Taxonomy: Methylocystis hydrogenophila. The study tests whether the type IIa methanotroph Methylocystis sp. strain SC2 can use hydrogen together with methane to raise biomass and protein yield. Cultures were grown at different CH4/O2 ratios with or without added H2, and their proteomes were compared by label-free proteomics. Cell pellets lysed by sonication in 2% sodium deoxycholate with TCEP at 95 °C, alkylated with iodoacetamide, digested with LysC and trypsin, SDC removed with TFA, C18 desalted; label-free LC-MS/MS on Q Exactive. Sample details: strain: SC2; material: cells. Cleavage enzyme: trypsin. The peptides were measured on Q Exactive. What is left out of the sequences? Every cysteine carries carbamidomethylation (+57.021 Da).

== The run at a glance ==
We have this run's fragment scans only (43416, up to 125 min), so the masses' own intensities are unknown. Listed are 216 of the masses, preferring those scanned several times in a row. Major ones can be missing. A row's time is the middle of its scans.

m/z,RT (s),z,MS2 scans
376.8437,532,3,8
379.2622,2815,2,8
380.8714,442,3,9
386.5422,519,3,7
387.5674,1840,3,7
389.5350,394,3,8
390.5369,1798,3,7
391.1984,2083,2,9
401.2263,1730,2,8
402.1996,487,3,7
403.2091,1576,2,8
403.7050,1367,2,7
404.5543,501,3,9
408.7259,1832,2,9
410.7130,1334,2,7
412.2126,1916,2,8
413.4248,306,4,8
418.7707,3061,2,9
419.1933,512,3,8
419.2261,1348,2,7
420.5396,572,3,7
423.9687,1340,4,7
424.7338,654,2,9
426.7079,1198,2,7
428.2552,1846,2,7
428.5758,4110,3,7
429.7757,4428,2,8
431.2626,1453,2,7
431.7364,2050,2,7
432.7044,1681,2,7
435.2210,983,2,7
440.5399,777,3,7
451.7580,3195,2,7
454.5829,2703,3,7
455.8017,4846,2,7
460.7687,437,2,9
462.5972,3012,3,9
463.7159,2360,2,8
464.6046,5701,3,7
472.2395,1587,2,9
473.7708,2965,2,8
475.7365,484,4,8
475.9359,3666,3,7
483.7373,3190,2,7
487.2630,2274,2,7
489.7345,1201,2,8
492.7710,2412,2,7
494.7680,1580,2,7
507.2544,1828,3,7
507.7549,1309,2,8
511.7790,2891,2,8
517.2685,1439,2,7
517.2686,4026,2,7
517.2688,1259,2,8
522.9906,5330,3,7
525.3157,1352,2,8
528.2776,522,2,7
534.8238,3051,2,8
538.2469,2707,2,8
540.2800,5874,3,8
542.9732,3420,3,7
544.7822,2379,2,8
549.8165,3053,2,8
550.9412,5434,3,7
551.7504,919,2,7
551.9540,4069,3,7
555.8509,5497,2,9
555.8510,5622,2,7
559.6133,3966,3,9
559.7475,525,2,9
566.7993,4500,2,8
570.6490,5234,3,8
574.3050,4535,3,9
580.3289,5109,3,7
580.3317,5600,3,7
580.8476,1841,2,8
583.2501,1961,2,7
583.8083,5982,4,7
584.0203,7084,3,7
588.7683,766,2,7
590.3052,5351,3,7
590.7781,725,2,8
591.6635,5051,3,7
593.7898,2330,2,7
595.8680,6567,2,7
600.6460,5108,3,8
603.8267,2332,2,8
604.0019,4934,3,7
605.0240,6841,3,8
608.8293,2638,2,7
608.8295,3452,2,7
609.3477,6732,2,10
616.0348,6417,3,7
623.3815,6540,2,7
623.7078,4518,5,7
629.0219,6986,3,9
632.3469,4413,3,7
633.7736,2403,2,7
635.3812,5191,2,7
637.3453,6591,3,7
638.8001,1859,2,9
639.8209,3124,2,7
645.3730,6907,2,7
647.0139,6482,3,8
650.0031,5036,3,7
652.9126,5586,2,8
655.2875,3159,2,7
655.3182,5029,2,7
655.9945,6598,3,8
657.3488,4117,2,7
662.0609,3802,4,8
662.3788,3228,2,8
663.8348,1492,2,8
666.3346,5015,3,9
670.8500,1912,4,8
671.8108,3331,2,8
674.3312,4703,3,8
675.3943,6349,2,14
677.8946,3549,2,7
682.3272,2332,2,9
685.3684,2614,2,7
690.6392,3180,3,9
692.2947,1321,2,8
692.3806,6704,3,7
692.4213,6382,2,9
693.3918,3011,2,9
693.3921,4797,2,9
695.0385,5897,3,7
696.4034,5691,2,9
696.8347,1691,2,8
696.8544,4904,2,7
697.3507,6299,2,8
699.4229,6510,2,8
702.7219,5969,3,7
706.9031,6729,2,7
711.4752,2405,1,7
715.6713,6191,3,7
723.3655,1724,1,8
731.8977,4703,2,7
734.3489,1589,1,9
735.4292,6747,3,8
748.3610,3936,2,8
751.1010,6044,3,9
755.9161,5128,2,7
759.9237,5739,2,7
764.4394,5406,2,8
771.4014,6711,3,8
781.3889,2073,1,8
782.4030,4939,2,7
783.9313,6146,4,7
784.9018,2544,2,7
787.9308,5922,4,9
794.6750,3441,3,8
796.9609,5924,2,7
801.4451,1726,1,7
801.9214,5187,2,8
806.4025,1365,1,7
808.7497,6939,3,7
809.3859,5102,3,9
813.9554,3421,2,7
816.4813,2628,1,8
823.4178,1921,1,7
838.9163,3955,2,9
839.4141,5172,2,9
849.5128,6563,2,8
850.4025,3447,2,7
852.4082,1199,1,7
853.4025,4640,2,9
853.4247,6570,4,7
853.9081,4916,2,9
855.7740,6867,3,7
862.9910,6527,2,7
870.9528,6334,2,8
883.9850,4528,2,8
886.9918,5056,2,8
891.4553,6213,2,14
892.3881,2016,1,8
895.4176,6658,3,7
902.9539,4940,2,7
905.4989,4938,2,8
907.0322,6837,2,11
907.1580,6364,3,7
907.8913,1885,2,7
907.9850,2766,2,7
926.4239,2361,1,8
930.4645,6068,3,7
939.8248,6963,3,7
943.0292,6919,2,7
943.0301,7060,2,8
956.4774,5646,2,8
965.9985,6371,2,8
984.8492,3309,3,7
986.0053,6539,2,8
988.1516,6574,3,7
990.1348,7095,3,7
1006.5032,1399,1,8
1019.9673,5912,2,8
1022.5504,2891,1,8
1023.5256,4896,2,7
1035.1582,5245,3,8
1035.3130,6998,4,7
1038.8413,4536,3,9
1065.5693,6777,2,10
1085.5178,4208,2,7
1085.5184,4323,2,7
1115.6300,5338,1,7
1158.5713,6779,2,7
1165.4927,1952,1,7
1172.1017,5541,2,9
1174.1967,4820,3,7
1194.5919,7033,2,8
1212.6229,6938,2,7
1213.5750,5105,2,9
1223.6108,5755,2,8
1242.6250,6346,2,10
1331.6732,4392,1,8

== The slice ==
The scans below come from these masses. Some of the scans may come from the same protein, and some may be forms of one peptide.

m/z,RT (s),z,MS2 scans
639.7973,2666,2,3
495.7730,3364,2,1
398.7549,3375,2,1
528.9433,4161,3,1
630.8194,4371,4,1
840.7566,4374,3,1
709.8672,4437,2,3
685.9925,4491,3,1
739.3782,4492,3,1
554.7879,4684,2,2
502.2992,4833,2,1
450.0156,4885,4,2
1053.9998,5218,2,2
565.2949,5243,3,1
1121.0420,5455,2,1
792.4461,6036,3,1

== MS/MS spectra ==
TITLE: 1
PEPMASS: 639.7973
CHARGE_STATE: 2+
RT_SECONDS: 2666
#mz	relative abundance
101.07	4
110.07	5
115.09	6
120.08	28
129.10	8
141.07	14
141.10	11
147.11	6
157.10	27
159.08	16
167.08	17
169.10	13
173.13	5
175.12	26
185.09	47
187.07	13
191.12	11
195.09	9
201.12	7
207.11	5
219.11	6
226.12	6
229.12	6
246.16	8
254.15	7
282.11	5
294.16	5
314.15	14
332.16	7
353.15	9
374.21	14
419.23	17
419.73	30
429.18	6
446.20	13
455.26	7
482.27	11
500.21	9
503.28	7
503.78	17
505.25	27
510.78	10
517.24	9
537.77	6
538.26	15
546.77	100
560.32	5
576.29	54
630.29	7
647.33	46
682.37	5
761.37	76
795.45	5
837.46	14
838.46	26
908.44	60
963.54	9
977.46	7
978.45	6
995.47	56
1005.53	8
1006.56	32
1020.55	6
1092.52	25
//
Explained peaks: {"101.07": "imm(Q)", "120.08": "imm(F)", "157.10": "PS-28 internal", "159.08": "a2", "167.08": "PS-18 internal", "175.12": "y1", "185.09": "PS internal", "187.07": "b2", "246.16": "y2", "314.15": "PSF-18 internal", "332.16": "PSF internal", "353.15": "b4-18", "374.21": "y3", "446.20": "PSFN internal", "500.21": "b5-18", "505.25": "y4", "517.24": "PSFNA internal", "537.77": "y10-18(2+)", "538.26": "y10-17(2+)", "546.77": "y10(2+)", "576.29": "y5", "647.33": "y6", "761.37": "y7", "908.44": "y8", "977.46": "y9-18", "978.45": "y9-17", "995.47": "y9", "1092.52": "y10"}
Top hit: ADPSFNAAMQAR
Match probability: 99%
From: L,D-transpeptidase (EHO51_01910, A0A3G8M378, Methylocystis rosea)

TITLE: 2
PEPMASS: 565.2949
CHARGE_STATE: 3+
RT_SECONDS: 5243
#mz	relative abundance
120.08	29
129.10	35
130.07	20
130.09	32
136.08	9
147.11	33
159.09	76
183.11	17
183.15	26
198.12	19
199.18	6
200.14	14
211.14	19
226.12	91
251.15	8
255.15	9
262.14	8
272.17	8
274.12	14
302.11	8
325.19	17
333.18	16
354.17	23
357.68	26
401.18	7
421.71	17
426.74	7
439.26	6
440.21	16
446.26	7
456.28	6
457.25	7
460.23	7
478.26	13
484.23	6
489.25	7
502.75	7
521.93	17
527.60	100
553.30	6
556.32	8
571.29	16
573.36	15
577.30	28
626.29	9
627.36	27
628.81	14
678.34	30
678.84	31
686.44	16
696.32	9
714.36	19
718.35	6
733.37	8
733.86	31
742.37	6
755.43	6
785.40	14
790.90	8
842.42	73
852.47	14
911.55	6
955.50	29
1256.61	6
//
Explained peaks: {"129.10": "y1-18", "130.09": "y1-17", "147.11": "y1", "159.09": "imm(W)", "183.15": "a2", "198.12": "PQ-28 internal", "211.14": "b2", "226.12": "PQ internal", "262.14": "y2", "274.12": "DW-28 internal", "302.11": "DW internal", "325.19": "PQV internal", "333.18": "y3", "357.68": "y6(2+)", "401.18": "VDW internal", "421.71": "y8(2+)", "440.21": "PQVD internal", "446.26": "y4", "478.26": "y9(2+)", "527.60": "y14(3+)", "553.30": "b5", "571.29": "y10(2+)", "577.30": "y5", "626.29": "PQVDW internal", "628.81": "y11(2+)", "678.34": "y12(2+)", "678.84": "y12(2+) 13C", "714.36": "y6", "733.37": "y13-18(2+)", "733.86": "y13-17(2+)", "742.37": "y13(2+)", "785.40": "y7", "790.90": "y14(2+)", "842.42": "y8", "852.47": "b7", "955.50": "y9", "1256.61": "y11"}
Top hit: LPQVDWLGAHMLADK
Match probability: 99%
From: DNA polymerase III subunit delta (F7D13_00480, A0ABX6ECD0, Methylocystis rosea)

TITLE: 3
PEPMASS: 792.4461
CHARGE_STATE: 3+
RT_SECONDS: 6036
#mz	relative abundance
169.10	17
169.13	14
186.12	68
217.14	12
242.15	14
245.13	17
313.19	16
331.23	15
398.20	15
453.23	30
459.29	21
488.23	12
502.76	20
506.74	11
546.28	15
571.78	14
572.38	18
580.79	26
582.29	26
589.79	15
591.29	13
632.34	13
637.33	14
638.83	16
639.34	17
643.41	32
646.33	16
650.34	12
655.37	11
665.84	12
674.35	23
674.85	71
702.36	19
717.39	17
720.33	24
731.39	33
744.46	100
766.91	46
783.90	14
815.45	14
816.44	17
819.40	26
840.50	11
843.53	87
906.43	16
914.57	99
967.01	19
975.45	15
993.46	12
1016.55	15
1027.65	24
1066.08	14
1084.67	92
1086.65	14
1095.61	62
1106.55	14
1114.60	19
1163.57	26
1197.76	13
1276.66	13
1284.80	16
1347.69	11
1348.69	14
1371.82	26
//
Explained peaks: no ion series assigned
Top hit: unknown

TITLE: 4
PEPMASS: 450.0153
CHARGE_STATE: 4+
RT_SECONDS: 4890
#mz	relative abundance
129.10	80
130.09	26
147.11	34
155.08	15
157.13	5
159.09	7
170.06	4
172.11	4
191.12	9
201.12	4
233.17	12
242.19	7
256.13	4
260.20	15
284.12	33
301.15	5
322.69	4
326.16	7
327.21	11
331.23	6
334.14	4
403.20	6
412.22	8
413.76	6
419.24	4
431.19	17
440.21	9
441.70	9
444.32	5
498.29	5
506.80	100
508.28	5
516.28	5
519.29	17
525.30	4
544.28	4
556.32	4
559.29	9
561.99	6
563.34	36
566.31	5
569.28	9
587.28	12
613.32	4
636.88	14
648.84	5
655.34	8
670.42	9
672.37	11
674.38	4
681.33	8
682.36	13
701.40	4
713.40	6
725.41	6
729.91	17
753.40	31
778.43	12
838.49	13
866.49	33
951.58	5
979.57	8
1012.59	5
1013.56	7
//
Explained peaks: {"129.10": "y1-18", "130.09": "y1-17", "147.11": "y1", "155.08": "PG internal", "159.09": "imm(W)", "242.19": "b2", "260.20": "y2", "284.12": "PGE internal", "331.23": "y3", "334.14": "GEF internal", "412.22": "KPGE internal", "413.76": "y7(2+)", "431.19": "PGEF internal", "444.32": "y4", "506.80": "y8(2+)", "508.28": "b5-17", "519.29": "y13(3+)", "525.30": "b5", "544.28": "PGEFI internal", "561.99": "y14(3+)", "563.34": "y9(2+)", "569.28": "WRPE internal", "636.88": "y10(2+)", "655.34": "b6-17", "670.42": "y6", "672.37": "b6", "701.40": "y11(2+)", "729.91": "y12(2+)", "778.43": "y13(2+)", "1012.59": "y8"}
Top hit: LKPGEFIWRPELALK
Match probability: 99%
From: L,D-transpeptidase (EHO51_01910, A0A3G8M378, Methylocystis rosea)

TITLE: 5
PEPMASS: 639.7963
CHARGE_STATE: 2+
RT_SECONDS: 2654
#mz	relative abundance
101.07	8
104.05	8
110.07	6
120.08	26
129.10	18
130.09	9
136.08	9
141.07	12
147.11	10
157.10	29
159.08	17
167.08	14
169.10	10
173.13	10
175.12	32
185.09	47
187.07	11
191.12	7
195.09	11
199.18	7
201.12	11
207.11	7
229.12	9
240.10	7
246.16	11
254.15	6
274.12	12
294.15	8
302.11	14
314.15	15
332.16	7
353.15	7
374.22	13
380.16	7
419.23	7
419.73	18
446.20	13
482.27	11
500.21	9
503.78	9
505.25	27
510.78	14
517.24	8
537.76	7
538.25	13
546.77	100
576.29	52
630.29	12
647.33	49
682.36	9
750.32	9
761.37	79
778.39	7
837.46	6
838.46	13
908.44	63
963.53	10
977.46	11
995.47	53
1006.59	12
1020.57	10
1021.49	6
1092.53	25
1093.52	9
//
The same precursor as scan 1 and at about the same time. Shared peaks include scan 1's y4, y5, y6, y7, y8, y9, y10 and y10(2+).
Explained peaks: {"101.07": "imm(Q)", "104.05": "imm(M)", "120.08": "imm(F)", "157.10": "PS-28 internal", "159.08": "a2", "167.08": "PS-18 internal", "175.12": "y1", "185.09": "PS internal", "187.07": "b2", "246.16": "y2", "274.12": "AAM internal", "314.15": "PSF-18 internal", "332.16": "PSF internal", "353.15": "b4-18", "374.22": "y3", "446.20": "PSFN internal", "500.21": "b5-18", "505.25": "y4", "517.24": "PSFNA internal", "537.76": "y10-18(2+)", "538.25": "y10-17(2+)", "546.77": "y10(2+)", "576.29": "y5", "647.33": "y6", "761.37": "y7", "908.44": "y8", "977.46": "y9-18", "995.47": "y9", "1092.53": "y10"}
Top hit: ADPSFNAAMQAR
Match probability: 99%
From: L,D-transpeptidase (EHO51_01910, A0A3G8M378, Methylocystis rosea)

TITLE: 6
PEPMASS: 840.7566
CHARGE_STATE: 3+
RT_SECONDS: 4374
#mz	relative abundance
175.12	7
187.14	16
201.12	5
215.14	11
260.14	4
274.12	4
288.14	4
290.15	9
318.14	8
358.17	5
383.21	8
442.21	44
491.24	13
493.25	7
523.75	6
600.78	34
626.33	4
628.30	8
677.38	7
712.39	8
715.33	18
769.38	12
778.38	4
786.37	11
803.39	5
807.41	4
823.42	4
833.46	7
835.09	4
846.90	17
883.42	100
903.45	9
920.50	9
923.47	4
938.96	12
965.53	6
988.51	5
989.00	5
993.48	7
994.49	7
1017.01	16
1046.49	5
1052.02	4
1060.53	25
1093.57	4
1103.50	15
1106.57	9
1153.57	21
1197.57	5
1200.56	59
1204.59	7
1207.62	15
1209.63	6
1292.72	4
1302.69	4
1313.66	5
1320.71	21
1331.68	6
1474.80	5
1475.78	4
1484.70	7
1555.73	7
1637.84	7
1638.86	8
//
Explained peaks: {"175.12": "y1", "187.14": "a2", "215.14": "b2", "260.14": "TW-28 internal", "274.12": "WS internal", "288.14": "TW internal", "318.14": "PGY internal", "358.17": "y6(2+)", "383.21": "b3-18", "442.21": "y8(2+)", "491.24": "y4", "523.75": "y9(2+)", "600.78": "y11(2+)", "626.33": "b6-18", "628.30": "y5", "715.33": "y6", "769.38": "y22(3+)", "778.38": "y15(2+)", "786.37": "y7", "835.09": "precursor-17(3+)", "846.90": "y16(2+)", "883.42": "y8", "903.45": "y17(2+)", "938.96": "y18(2+)", "965.53": "b9", "1017.01": "y20(2+)", "1046.49": "y9", "1052.02": "y21-17(2+)", "1060.53": "y21(2+)", "1093.57": "b11", "1103.50": "y10", "1153.57": "y22(2+)", "1200.56": "y11", "1207.62": "b12", "1292.72": "a13", "1302.69": "b13-18", "1320.71": "b13", "1484.70": "y14", "1555.73": "y15", "1637.84": "b16"}
Top hit: LTWSGVALHAGNLPGYPASHGCVR
Match probability: 99%
From: L,D-transpeptidase (EHO51_01910, A0A3G8M378, Methylocystis rosea)

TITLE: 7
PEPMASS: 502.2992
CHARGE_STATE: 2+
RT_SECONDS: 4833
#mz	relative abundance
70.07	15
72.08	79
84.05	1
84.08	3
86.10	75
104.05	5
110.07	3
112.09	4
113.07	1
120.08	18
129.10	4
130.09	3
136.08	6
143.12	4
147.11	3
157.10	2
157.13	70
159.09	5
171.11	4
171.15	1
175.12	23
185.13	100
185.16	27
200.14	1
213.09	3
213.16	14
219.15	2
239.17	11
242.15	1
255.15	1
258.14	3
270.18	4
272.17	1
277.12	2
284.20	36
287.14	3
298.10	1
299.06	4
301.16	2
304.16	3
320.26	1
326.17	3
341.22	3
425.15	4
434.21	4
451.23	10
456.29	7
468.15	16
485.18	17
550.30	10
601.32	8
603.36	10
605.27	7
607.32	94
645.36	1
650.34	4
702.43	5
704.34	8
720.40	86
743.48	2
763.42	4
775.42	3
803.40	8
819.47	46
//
Explained peaks: {"72.08": "imm(V)", "86.10": "imm(L/I)", "112.09": "imm(R-17)", "120.08": "imm(F)", "143.12": "LG-28 internal", "157.13": "a2", "171.11": "LG internal", "175.12": "y1", "185.13": "b2", "185.16": "LV-28 internal", "213.16": "LV internal", "270.18": "VLG internal", "284.20": "b3", "304.16": "y5(2+)", "550.30": "y4", "607.32": "y5", "720.40": "y6", "819.47": "y7"}
Top hit: ALVLGIFDR
Match probability: 70%
Other contenders: anything else, probability 30%
From: DNA polymerase III subunit delta (F7D13_00480, A0ABX6ECD0, Methylocystis rosea), if the peptide is right

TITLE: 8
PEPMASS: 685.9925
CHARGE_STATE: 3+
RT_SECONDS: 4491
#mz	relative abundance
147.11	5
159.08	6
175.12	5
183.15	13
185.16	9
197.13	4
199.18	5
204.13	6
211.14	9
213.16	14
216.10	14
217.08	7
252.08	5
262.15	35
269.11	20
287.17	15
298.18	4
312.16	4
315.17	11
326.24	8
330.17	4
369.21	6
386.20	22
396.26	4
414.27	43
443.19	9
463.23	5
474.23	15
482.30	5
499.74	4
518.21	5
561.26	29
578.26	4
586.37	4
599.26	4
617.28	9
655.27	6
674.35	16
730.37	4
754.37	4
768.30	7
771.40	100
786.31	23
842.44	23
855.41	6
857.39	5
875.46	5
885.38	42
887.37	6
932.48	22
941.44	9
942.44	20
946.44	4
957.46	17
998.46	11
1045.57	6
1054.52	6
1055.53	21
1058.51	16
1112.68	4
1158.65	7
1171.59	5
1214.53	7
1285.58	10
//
Explained peaks: {"175.12": "y1", "183.15": "PL-28 internal", "185.16": "VL-28 internal", "211.14": "PL internal", "213.16": "VL internal", "217.08": "TD internal", "262.15": "y2", "269.11": "b2", "298.18": "PLS internal", "312.16": "LTD-18 internal", "330.17": "LTD internal", "369.21": "APLS internal", "386.20": "y7(2+)", "443.19": "b8(2+)", "474.23": "y4", "499.74": "b9(2+)", "518.21": "PGMTM internal", "561.26": "y5", "617.28": "PGMTMV internal", "655.27": "b6", "674.35": "y6", "754.37": "y7-17", "768.30": "b7-18", "771.40": "y7", "786.31": "b7", "842.44": "y8", "857.39": "a8", "885.38": "b8", "941.44": "b18(2+)", "957.46": "y9", "998.46": "b9", "1058.51": "y10", "1171.59": "y11", "1214.53": "b11", "1285.58": "b12"}
Top hit: MHPGMTMVLTDAPLSPDSR
Match probability: 99%
From: L,D-transpeptidase (EHO51_01910, A0A3G8M378, Methylocystis rosea)

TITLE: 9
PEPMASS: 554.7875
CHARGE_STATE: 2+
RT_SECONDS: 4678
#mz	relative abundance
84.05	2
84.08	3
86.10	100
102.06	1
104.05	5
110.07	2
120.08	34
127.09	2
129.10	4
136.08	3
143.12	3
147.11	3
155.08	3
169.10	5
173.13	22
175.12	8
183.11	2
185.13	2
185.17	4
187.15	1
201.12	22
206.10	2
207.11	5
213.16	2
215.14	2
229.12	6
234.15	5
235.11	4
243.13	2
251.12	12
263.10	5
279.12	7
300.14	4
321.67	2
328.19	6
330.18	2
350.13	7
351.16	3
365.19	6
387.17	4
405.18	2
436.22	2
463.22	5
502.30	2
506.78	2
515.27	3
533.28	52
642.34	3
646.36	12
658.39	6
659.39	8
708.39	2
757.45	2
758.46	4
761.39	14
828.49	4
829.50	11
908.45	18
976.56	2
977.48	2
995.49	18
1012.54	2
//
Explained peaks: {"84.08": "imm(K-17)", "86.10": "imm(L/I)", "104.05": "imm(M)", "120.08": "imm(F)", "129.10": "y1-18", "147.11": "y1", "169.10": "PA internal", "173.13": "a2", "183.11": "b2-18", "201.12": "b2", "207.11": "SF-28 internal", "229.12": "DI internal", "234.15": "y2", "235.11": "SF internal", "263.10": "FD internal", "300.14": "PAM internal", "330.18": "b3-18", "365.19": "y3", "387.17": "PAMS internal", "436.22": "y4", "463.22": "b4", "515.27": "y5-18", "533.28": "y5", "646.36": "y6", "761.39": "y7", "908.45": "y8", "977.48": "y9-18", "995.49": "y9"}
Top hit: ISFDIPAMSK
Match probability: 99%
From: a variant or close relative of YVTN family beta-propeller repeat protein (F7D13_14915, A0ABX6EL31, Methylocystis rosea)
Likely co-fragmented peptide: MFAVGVVIDR (2+), giving y1 175.12, b2 279.12, y4 502.30, y6 658.39, y7 757.45, y8 828.49

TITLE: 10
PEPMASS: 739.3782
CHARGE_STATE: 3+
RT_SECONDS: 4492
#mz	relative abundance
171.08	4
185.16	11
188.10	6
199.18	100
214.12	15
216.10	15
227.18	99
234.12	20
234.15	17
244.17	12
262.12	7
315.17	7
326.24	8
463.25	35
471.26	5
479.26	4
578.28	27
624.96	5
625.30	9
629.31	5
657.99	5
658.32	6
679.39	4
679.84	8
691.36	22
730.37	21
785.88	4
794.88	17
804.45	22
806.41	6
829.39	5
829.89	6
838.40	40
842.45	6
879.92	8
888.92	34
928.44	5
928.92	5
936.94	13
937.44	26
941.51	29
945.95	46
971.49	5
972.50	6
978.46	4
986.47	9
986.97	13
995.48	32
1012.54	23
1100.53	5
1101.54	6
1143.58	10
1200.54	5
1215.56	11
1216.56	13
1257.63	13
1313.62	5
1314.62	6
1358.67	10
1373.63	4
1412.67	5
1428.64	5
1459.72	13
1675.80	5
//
Explained peaks: {"188.10": "NT-28 internal", "199.18": "a2", "214.12": "VN internal", "216.10": "NT internal", "227.18": "b2", "234.15": "y2", "315.17": "VNT internal", "326.24": "b3", "463.25": "y4", "471.26": "y8(2+)", "479.26": "HLID internal", "578.28": "y5", "629.31": "y11(2+)", "679.84": "y12(2+)", "691.36": "y6", "730.37": "y13(2+)", "785.88": "y14-18(2+)", "794.88": "y14(2+)", "804.45": "y7", "829.39": "y15-18(2+)", "829.89": "y15-17(2+)", "838.40": "y15(2+)", "879.92": "y16-18(2+)", "888.92": "y16(2+)", "936.94": "y17-18(2+)", "937.44": "y17-17(2+)", "941.51": "y8", "945.95": "y17(2+)", "986.47": "y18-18(2+)", "986.97": "y18-17(2+)", "995.48": "y18(2+)", "1012.54": "y9", "1143.58": "y10", "1257.63": "y11", "1358.67": "y12", "1459.72": "y13", "1675.80": "y15"}
Top hit: LLVNTSETTNMAHLIDTQSK
Match probability: 99%
From: YVTN family beta-propeller repeat protein (F7D13_14915, A0ABX6EL31, Methylocystis rosea)

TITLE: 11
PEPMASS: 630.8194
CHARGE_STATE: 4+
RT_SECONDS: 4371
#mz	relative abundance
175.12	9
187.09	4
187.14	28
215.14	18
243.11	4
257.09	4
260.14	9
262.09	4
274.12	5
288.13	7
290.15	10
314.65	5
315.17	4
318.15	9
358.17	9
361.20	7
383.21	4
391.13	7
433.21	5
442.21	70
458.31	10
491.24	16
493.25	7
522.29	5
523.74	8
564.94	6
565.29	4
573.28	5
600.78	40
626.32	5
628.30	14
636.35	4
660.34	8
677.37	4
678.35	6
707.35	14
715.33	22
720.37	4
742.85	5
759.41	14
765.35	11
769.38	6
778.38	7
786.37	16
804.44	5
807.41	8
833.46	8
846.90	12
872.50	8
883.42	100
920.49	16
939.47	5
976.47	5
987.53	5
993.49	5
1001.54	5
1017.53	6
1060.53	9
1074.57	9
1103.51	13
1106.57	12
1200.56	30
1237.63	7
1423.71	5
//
The same neutral mass as scan 6, at another charge and at about the same time. Recurring here: scan 6's y9(2+), y10, y11, y11(2+), y15(2+), y16(2+), y21(2+) and y22(3+).
Explained peaks: {"175.12": "y1", "187.14": "a2", "215.14": "b2", "243.11": "AGN internal", "260.14": "TW-28 internal", "274.12": "WS internal", "288.13": "TW internal", "314.65": "y5(2+)", "315.17": "SGVA internal", "318.15": "PGY internal", "358.17": "y6(2+)", "383.21": "b3-18", "433.21": "y8-18(2+)", "442.21": "y8(2+)", "491.24": "y4", "523.74": "y9(2+)", "564.94": "y16(3+)", "600.78": "y11(2+)", "626.32": "y18(3+)", "628.30": "y5", "678.35": "y20(3+)", "707.35": "y21(3+)", "715.33": "y6", "742.85": "y14(2+)", "769.38": "y22(3+)", "778.38": "y15(2+)", "786.37": "y7", "846.90": "y16(2+)", "883.42": "y8", "1060.53": "y21(2+)", "1103.51": "y10", "1200.56": "y11"}
Top hit: LTWSGVALHAGNLPGYPASHGCVR
Match probability: 99%
From: L,D-transpeptidase (EHO51_01910, A0A3G8M378, Methylocystis rosea)

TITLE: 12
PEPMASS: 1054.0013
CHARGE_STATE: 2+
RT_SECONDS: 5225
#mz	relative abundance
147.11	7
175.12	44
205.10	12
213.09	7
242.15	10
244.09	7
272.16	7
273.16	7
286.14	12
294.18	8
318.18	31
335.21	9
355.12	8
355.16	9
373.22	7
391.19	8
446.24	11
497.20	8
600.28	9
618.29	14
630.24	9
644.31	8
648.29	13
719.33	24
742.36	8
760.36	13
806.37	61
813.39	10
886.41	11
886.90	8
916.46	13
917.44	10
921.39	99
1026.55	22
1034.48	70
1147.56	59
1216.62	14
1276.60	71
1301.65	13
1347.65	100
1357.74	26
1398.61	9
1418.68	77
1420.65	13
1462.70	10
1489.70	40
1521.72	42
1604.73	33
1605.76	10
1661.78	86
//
Explained peaks: no ion series assigned
Top hit: unassigned

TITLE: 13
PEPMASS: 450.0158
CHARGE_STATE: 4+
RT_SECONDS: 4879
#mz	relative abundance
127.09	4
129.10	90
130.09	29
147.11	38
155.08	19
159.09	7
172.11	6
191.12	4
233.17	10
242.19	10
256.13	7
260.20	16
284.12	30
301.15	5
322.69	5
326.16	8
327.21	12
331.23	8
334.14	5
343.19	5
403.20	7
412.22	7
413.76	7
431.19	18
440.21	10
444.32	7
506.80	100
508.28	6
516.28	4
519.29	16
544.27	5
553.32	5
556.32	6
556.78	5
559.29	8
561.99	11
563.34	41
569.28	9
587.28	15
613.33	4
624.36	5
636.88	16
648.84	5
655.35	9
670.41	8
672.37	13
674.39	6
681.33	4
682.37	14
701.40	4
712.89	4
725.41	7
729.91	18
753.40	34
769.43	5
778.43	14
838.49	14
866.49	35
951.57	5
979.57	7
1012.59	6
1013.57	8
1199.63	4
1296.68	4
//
The same precursor as scan 4 and at about the same time. Recurring here: that scan's y8(2+), y9(2+), y10(2+), y11(2+), y12(2+), y13(2+), y13(3+) and y14(3+).
Explained peaks: {"127.09": "PG-28 internal", "129.10": "y1-18", "130.09": "y1-17", "147.11": "y1", "155.08": "PG internal", "159.09": "imm(W)", "242.19": "b2", "260.20": "y2", "284.12": "PGE internal", "331.23": "y3", "334.14": "GEF internal", "343.19": "WR internal", "412.22": "KPGE internal", "413.76": "y7(2+)", "431.19": "PGEF internal", "444.32": "y4", "506.80": "y8(2+)", "508.28": "b5-17", "519.29": "y13(3+)", "544.27": "PGEFI internal", "553.32": "IWRP internal", "561.99": "y14(3+)", "563.34": "y9(2+)", "569.28": "WRPE internal", "636.88": "y10(2+)", "655.35": "b6-17", "670.41": "y6", "672.37": "b6", "701.40": "y11(2+)", "729.91": "y12(2+)", "769.43": "b13(2+)", "778.43": "y13(2+)", "1012.59": "y8"}
Top hit: LKPGEFIWRPELALK
Match probability: 99%
From: L,D-transpeptidase (EHO51_01910, A0A3G8M378, Methylocystis rosea)

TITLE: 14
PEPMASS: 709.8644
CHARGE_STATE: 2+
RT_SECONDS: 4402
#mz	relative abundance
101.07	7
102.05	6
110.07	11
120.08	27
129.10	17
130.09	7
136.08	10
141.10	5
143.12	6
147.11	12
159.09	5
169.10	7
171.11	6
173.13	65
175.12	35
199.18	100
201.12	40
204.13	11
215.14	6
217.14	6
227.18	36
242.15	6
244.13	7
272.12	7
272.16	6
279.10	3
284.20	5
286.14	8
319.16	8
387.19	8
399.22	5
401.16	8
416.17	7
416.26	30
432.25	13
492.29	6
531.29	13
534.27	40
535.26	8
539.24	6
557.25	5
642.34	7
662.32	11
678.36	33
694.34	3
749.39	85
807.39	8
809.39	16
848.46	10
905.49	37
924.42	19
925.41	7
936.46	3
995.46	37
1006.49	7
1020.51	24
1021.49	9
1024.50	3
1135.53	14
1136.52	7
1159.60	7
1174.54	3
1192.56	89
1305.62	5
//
Explained peaks: {"120.08": "imm(F)", "143.12": "LG-28 internal", "171.11": "LG internal", "175.12": "y1", "199.18": "a2", "227.18": "b2", "242.15": "AAV internal", "272.12": "DGV internal", "284.20": "b3", "286.14": "LGD internal", "399.22": "b4", "416.26": "y4", "531.29": "y5", "678.36": "y6", "749.39": "y7", "848.46": "y8", "905.49": "y9", "1020.51": "y10", "1135.53": "y11", "1174.54": "y12-18", "1192.56": "y12"}
Top hit: LLGDDGVAFDAAVR
Match probability: 99%
From: DNA polymerase III subunit delta (F7D13_00480, A0ABX6ECD0, Methylocystis rosea)

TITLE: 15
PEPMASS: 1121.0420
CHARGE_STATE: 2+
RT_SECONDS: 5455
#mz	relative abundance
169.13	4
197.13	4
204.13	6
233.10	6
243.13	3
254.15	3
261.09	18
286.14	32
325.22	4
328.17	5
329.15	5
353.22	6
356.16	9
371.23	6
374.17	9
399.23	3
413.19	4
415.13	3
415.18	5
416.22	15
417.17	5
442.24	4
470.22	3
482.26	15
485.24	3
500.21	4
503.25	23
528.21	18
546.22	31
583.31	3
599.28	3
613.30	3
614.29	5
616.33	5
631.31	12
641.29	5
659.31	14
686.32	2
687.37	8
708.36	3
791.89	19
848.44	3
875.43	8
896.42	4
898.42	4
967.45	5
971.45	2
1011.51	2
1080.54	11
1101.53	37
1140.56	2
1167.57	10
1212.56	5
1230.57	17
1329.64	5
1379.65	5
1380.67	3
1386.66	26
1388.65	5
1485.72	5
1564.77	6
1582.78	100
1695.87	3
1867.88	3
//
Explained peaks: {"169.13": "PV-28 internal", "197.13": "PV internal", "204.13": "y2", "233.10": "a2", "254.15": "PVG internal", "261.09": "b2", "286.14": "IGD internal", "353.22": "PVGV internal", "356.16": "b3-18", "374.17": "b3", "399.23": "IGDI internal", "413.19": "b4-18", "416.22": "y4", "482.26": "PVGVE internal", "485.24": "y5-18", "503.25": "y5", "528.21": "b5-18", "546.22": "b5", "599.28": "PEGMAI internal", "616.33": "y6", "631.31": "a6", "641.29": "b6-18", "659.31": "b6", "687.37": "y7", "791.89": "y16(2+)", "848.44": "y17(2+)", "875.43": "y9", "1011.51": "b10", "1101.53": "y11", "1140.56": "b11", "1212.56": "y12-18", "1230.57": "y12", "1329.64": "y13", "1386.66": "y14", "1485.72": "y15", "1564.77": "y16-18", "1582.78": "y16", "1695.87": "y17"}
Top hit: EMIGDIPVGVEPEGMAISPDGK
Match probability: 99%
From: YVTN family beta-propeller repeat protein (F7D13_14915, A0ABX6EL31, Methylocystis rosea)

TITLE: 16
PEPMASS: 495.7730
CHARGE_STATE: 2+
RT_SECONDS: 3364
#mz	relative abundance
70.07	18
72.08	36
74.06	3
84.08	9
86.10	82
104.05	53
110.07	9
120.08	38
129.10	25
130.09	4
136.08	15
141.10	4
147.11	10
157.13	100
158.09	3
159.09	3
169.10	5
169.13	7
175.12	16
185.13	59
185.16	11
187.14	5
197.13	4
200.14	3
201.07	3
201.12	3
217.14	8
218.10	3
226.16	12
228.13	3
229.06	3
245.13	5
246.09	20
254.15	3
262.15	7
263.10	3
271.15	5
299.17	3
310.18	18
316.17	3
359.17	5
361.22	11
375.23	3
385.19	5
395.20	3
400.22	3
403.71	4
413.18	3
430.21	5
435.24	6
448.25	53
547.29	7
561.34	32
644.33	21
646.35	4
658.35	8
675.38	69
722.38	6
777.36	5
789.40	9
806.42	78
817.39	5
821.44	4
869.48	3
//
Explained peaks: {"72.08": "imm(V)", "86.10": "imm(L/I)", "104.05": "imm(M)", "157.13": "a2", "158.09": "y1-17", "175.12": "y1", "185.13": "b2", "200.14": "NL-28 internal", "201.12": "LS internal", "218.10": "MN-28 internal", "228.13": "NL internal", "246.09": "MN internal", "262.15": "y2", "316.17": "b3", "359.17": "LMN internal", "361.22": "y3", "395.20": "y7-17(2+)", "403.71": "y7(2+)", "413.18": "b4-17", "448.25": "y4", "561.34": "y5", "658.35": "y6-17", "675.38": "y6", "789.40": "y7-17", "806.42": "y7"}
Top hit: ALMNLSVSR
Match probability: 99%
From: 6,7-dimethyl-8-ribityllumazine synthase (ribH, A0ABX6EMP5, Methylocystis rosea)

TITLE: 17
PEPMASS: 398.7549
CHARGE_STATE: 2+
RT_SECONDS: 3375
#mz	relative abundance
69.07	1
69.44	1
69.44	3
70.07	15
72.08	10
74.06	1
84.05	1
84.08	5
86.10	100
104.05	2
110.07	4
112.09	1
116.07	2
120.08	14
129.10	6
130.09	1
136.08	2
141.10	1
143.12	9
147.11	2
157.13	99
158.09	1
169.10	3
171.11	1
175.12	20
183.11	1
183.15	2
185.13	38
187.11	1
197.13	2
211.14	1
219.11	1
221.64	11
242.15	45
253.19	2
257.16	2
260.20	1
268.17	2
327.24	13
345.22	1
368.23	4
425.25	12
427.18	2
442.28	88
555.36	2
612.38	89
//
Explained peaks: {"70.07": "imm(P)", "72.08": "imm(V)", "86.10": "imm(L/I)", "112.09": "imm(R-17)", "141.10": "PA-28 internal", "143.12": "LG-28 internal", "157.13": "a2", "158.09": "y1-17", "169.10": "PA internal", "171.11": "LG internal", "175.12": "y1", "183.15": "LP-28 internal", "185.13": "b2", "211.14": "LP internal", "221.64": "y4(2+)", "242.15": "b3", "257.16": "y2-17", "268.17": "GLP internal", "345.22": "y3", "425.25": "y4-17", "442.28": "y4", "555.36": "y5", "612.38": "y6"}
Top hit: ALGLPAVR
Match probability: 98%
From: FtsX-like permease family protein (F7D13_12070, A0ABX6EMX0, Methylocystis rosea)

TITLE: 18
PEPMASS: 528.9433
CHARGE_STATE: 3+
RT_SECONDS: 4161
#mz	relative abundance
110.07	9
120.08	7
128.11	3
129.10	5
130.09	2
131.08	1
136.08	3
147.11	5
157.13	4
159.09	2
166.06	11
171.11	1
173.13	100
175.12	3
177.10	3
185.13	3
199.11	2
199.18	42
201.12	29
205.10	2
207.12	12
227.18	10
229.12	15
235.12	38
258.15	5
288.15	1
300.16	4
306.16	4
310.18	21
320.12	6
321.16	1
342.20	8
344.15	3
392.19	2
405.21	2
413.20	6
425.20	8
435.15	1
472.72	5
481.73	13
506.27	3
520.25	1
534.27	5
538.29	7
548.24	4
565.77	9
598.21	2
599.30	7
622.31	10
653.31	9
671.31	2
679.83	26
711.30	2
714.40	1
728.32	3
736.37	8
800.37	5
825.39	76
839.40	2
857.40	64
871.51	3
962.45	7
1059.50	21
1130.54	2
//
Explained peaks: {"110.07": "imm(H)", "120.08": "imm(F)", "136.08": "imm(Y)", "157.13": "LA-28 internal", "175.12": "y1", "177.10": "GF-28 internal", "185.13": "LA internal", "199.18": "a2", "201.12": "LD-28 internal", "205.10": "GF internal", "207.12": "PH-28 internal", "227.18": "b2", "229.12": "LD internal", "235.12": "PH internal", "300.16": "DLA internal", "306.16": "APH internal", "321.16": "y2-17", "342.20": "b3", "413.20": "y7(2+)", "472.72": "y8-18(2+)", "481.73": "y8(2+)", "565.77": "y10(2+)", "599.30": "y5", "622.31": "y11(2+)", "679.83": "y12(2+)", "736.37": "y13(2+)", "825.39": "y7", "962.45": "y8", "1059.50": "y9", "1130.54": "y10"}
Top hit: LLDLAPHPEGGFYR
Match probability: 99%
From: Cupin domain-containing protein (F7D13_12335, A0ABX6EJ94, Methylocystis rosea)

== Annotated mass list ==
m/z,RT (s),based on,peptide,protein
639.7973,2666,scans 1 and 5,ADPSFNAAMQAR,"L,D-transpeptidase (A0A3G8M378)"
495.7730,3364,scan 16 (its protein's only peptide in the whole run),ALMNLSVSR,ribH (rests on one peptide)
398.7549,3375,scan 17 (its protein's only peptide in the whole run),ALGLPAVR,FtsX-like permease family protein (A0ABX6EMX0) (rests on one peptide)
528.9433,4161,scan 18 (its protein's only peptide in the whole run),LLDLAPHPEGGFYR,Cupin domain-containing protein (A0ABX6EJ94) (rests on one peptide)
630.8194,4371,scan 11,LTWSGVALHAGNLPGYPASHGCVR,"L,D-transpeptidase (A0A3G8M378)"
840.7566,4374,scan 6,LTWSGVALHAGNLPGYPASHGCVR,"L,D-transpeptidase (A0A3G8M378)"
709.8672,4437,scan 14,LLGDDGVAFDAAVR,DNA polymerase III subunit delta (A0ABX6ECD0)
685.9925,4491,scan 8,MHPGMTMVLTDAPLSPDSR,"L,D-transpeptidase (A0A3G8M378)"
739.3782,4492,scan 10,LLVNTSETTNMAHLIDTQSK,YVTN family beta-propeller repeat protein (A0ABX6EL31)
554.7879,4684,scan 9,ISFDIPAMSK,a variant or close relative of YVTN family beta-propeller repeat protein (A0ABX6EL31)
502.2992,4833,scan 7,ALVLGIFDR (uncertain),"DNA polymerase III subunit delta (A0ABX6ECD0), if the peptide is right"
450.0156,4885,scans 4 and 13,LKPGEFIWRPELALK,"L,D-transpeptidase (A0A3G8M378)"
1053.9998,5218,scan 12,unknown,-
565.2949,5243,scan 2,LPQVDWLGAHMLADK,DNA polymerase III subunit delta (A0ABX6ECD0)
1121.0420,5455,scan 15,EMIGDIPVGVEPEGMAISPDGK,YVTN family beta-propeller repeat protein (A0ABX6EL31)
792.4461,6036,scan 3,unknown,-

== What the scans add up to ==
- Scans 1, 4, 5, 6, 8, 11 and 13: 4 peptides of L,D-transpeptidase (EHO51_01910, A0A3G8M378, Methylocystis rosea). These scans cover residues 39-53, 120-143 and 290-320 of its 331 residues.
- Scans 2 and 14: 2 peptides of DNA polymerase III subunit delta (F7D13_00480, A0ABX6ECD0, Methylocystis rosea). These scans cover residues 244-257 and 263-277 of its 356 residues. Scan 7 may belong here too.
- Scans 9, 10 and 15: 3 peptides of YVTN family beta-propeller repeat protein (F7D13_14915, A0ABX6EL31, Methylocystis rosea) or of its close relatives.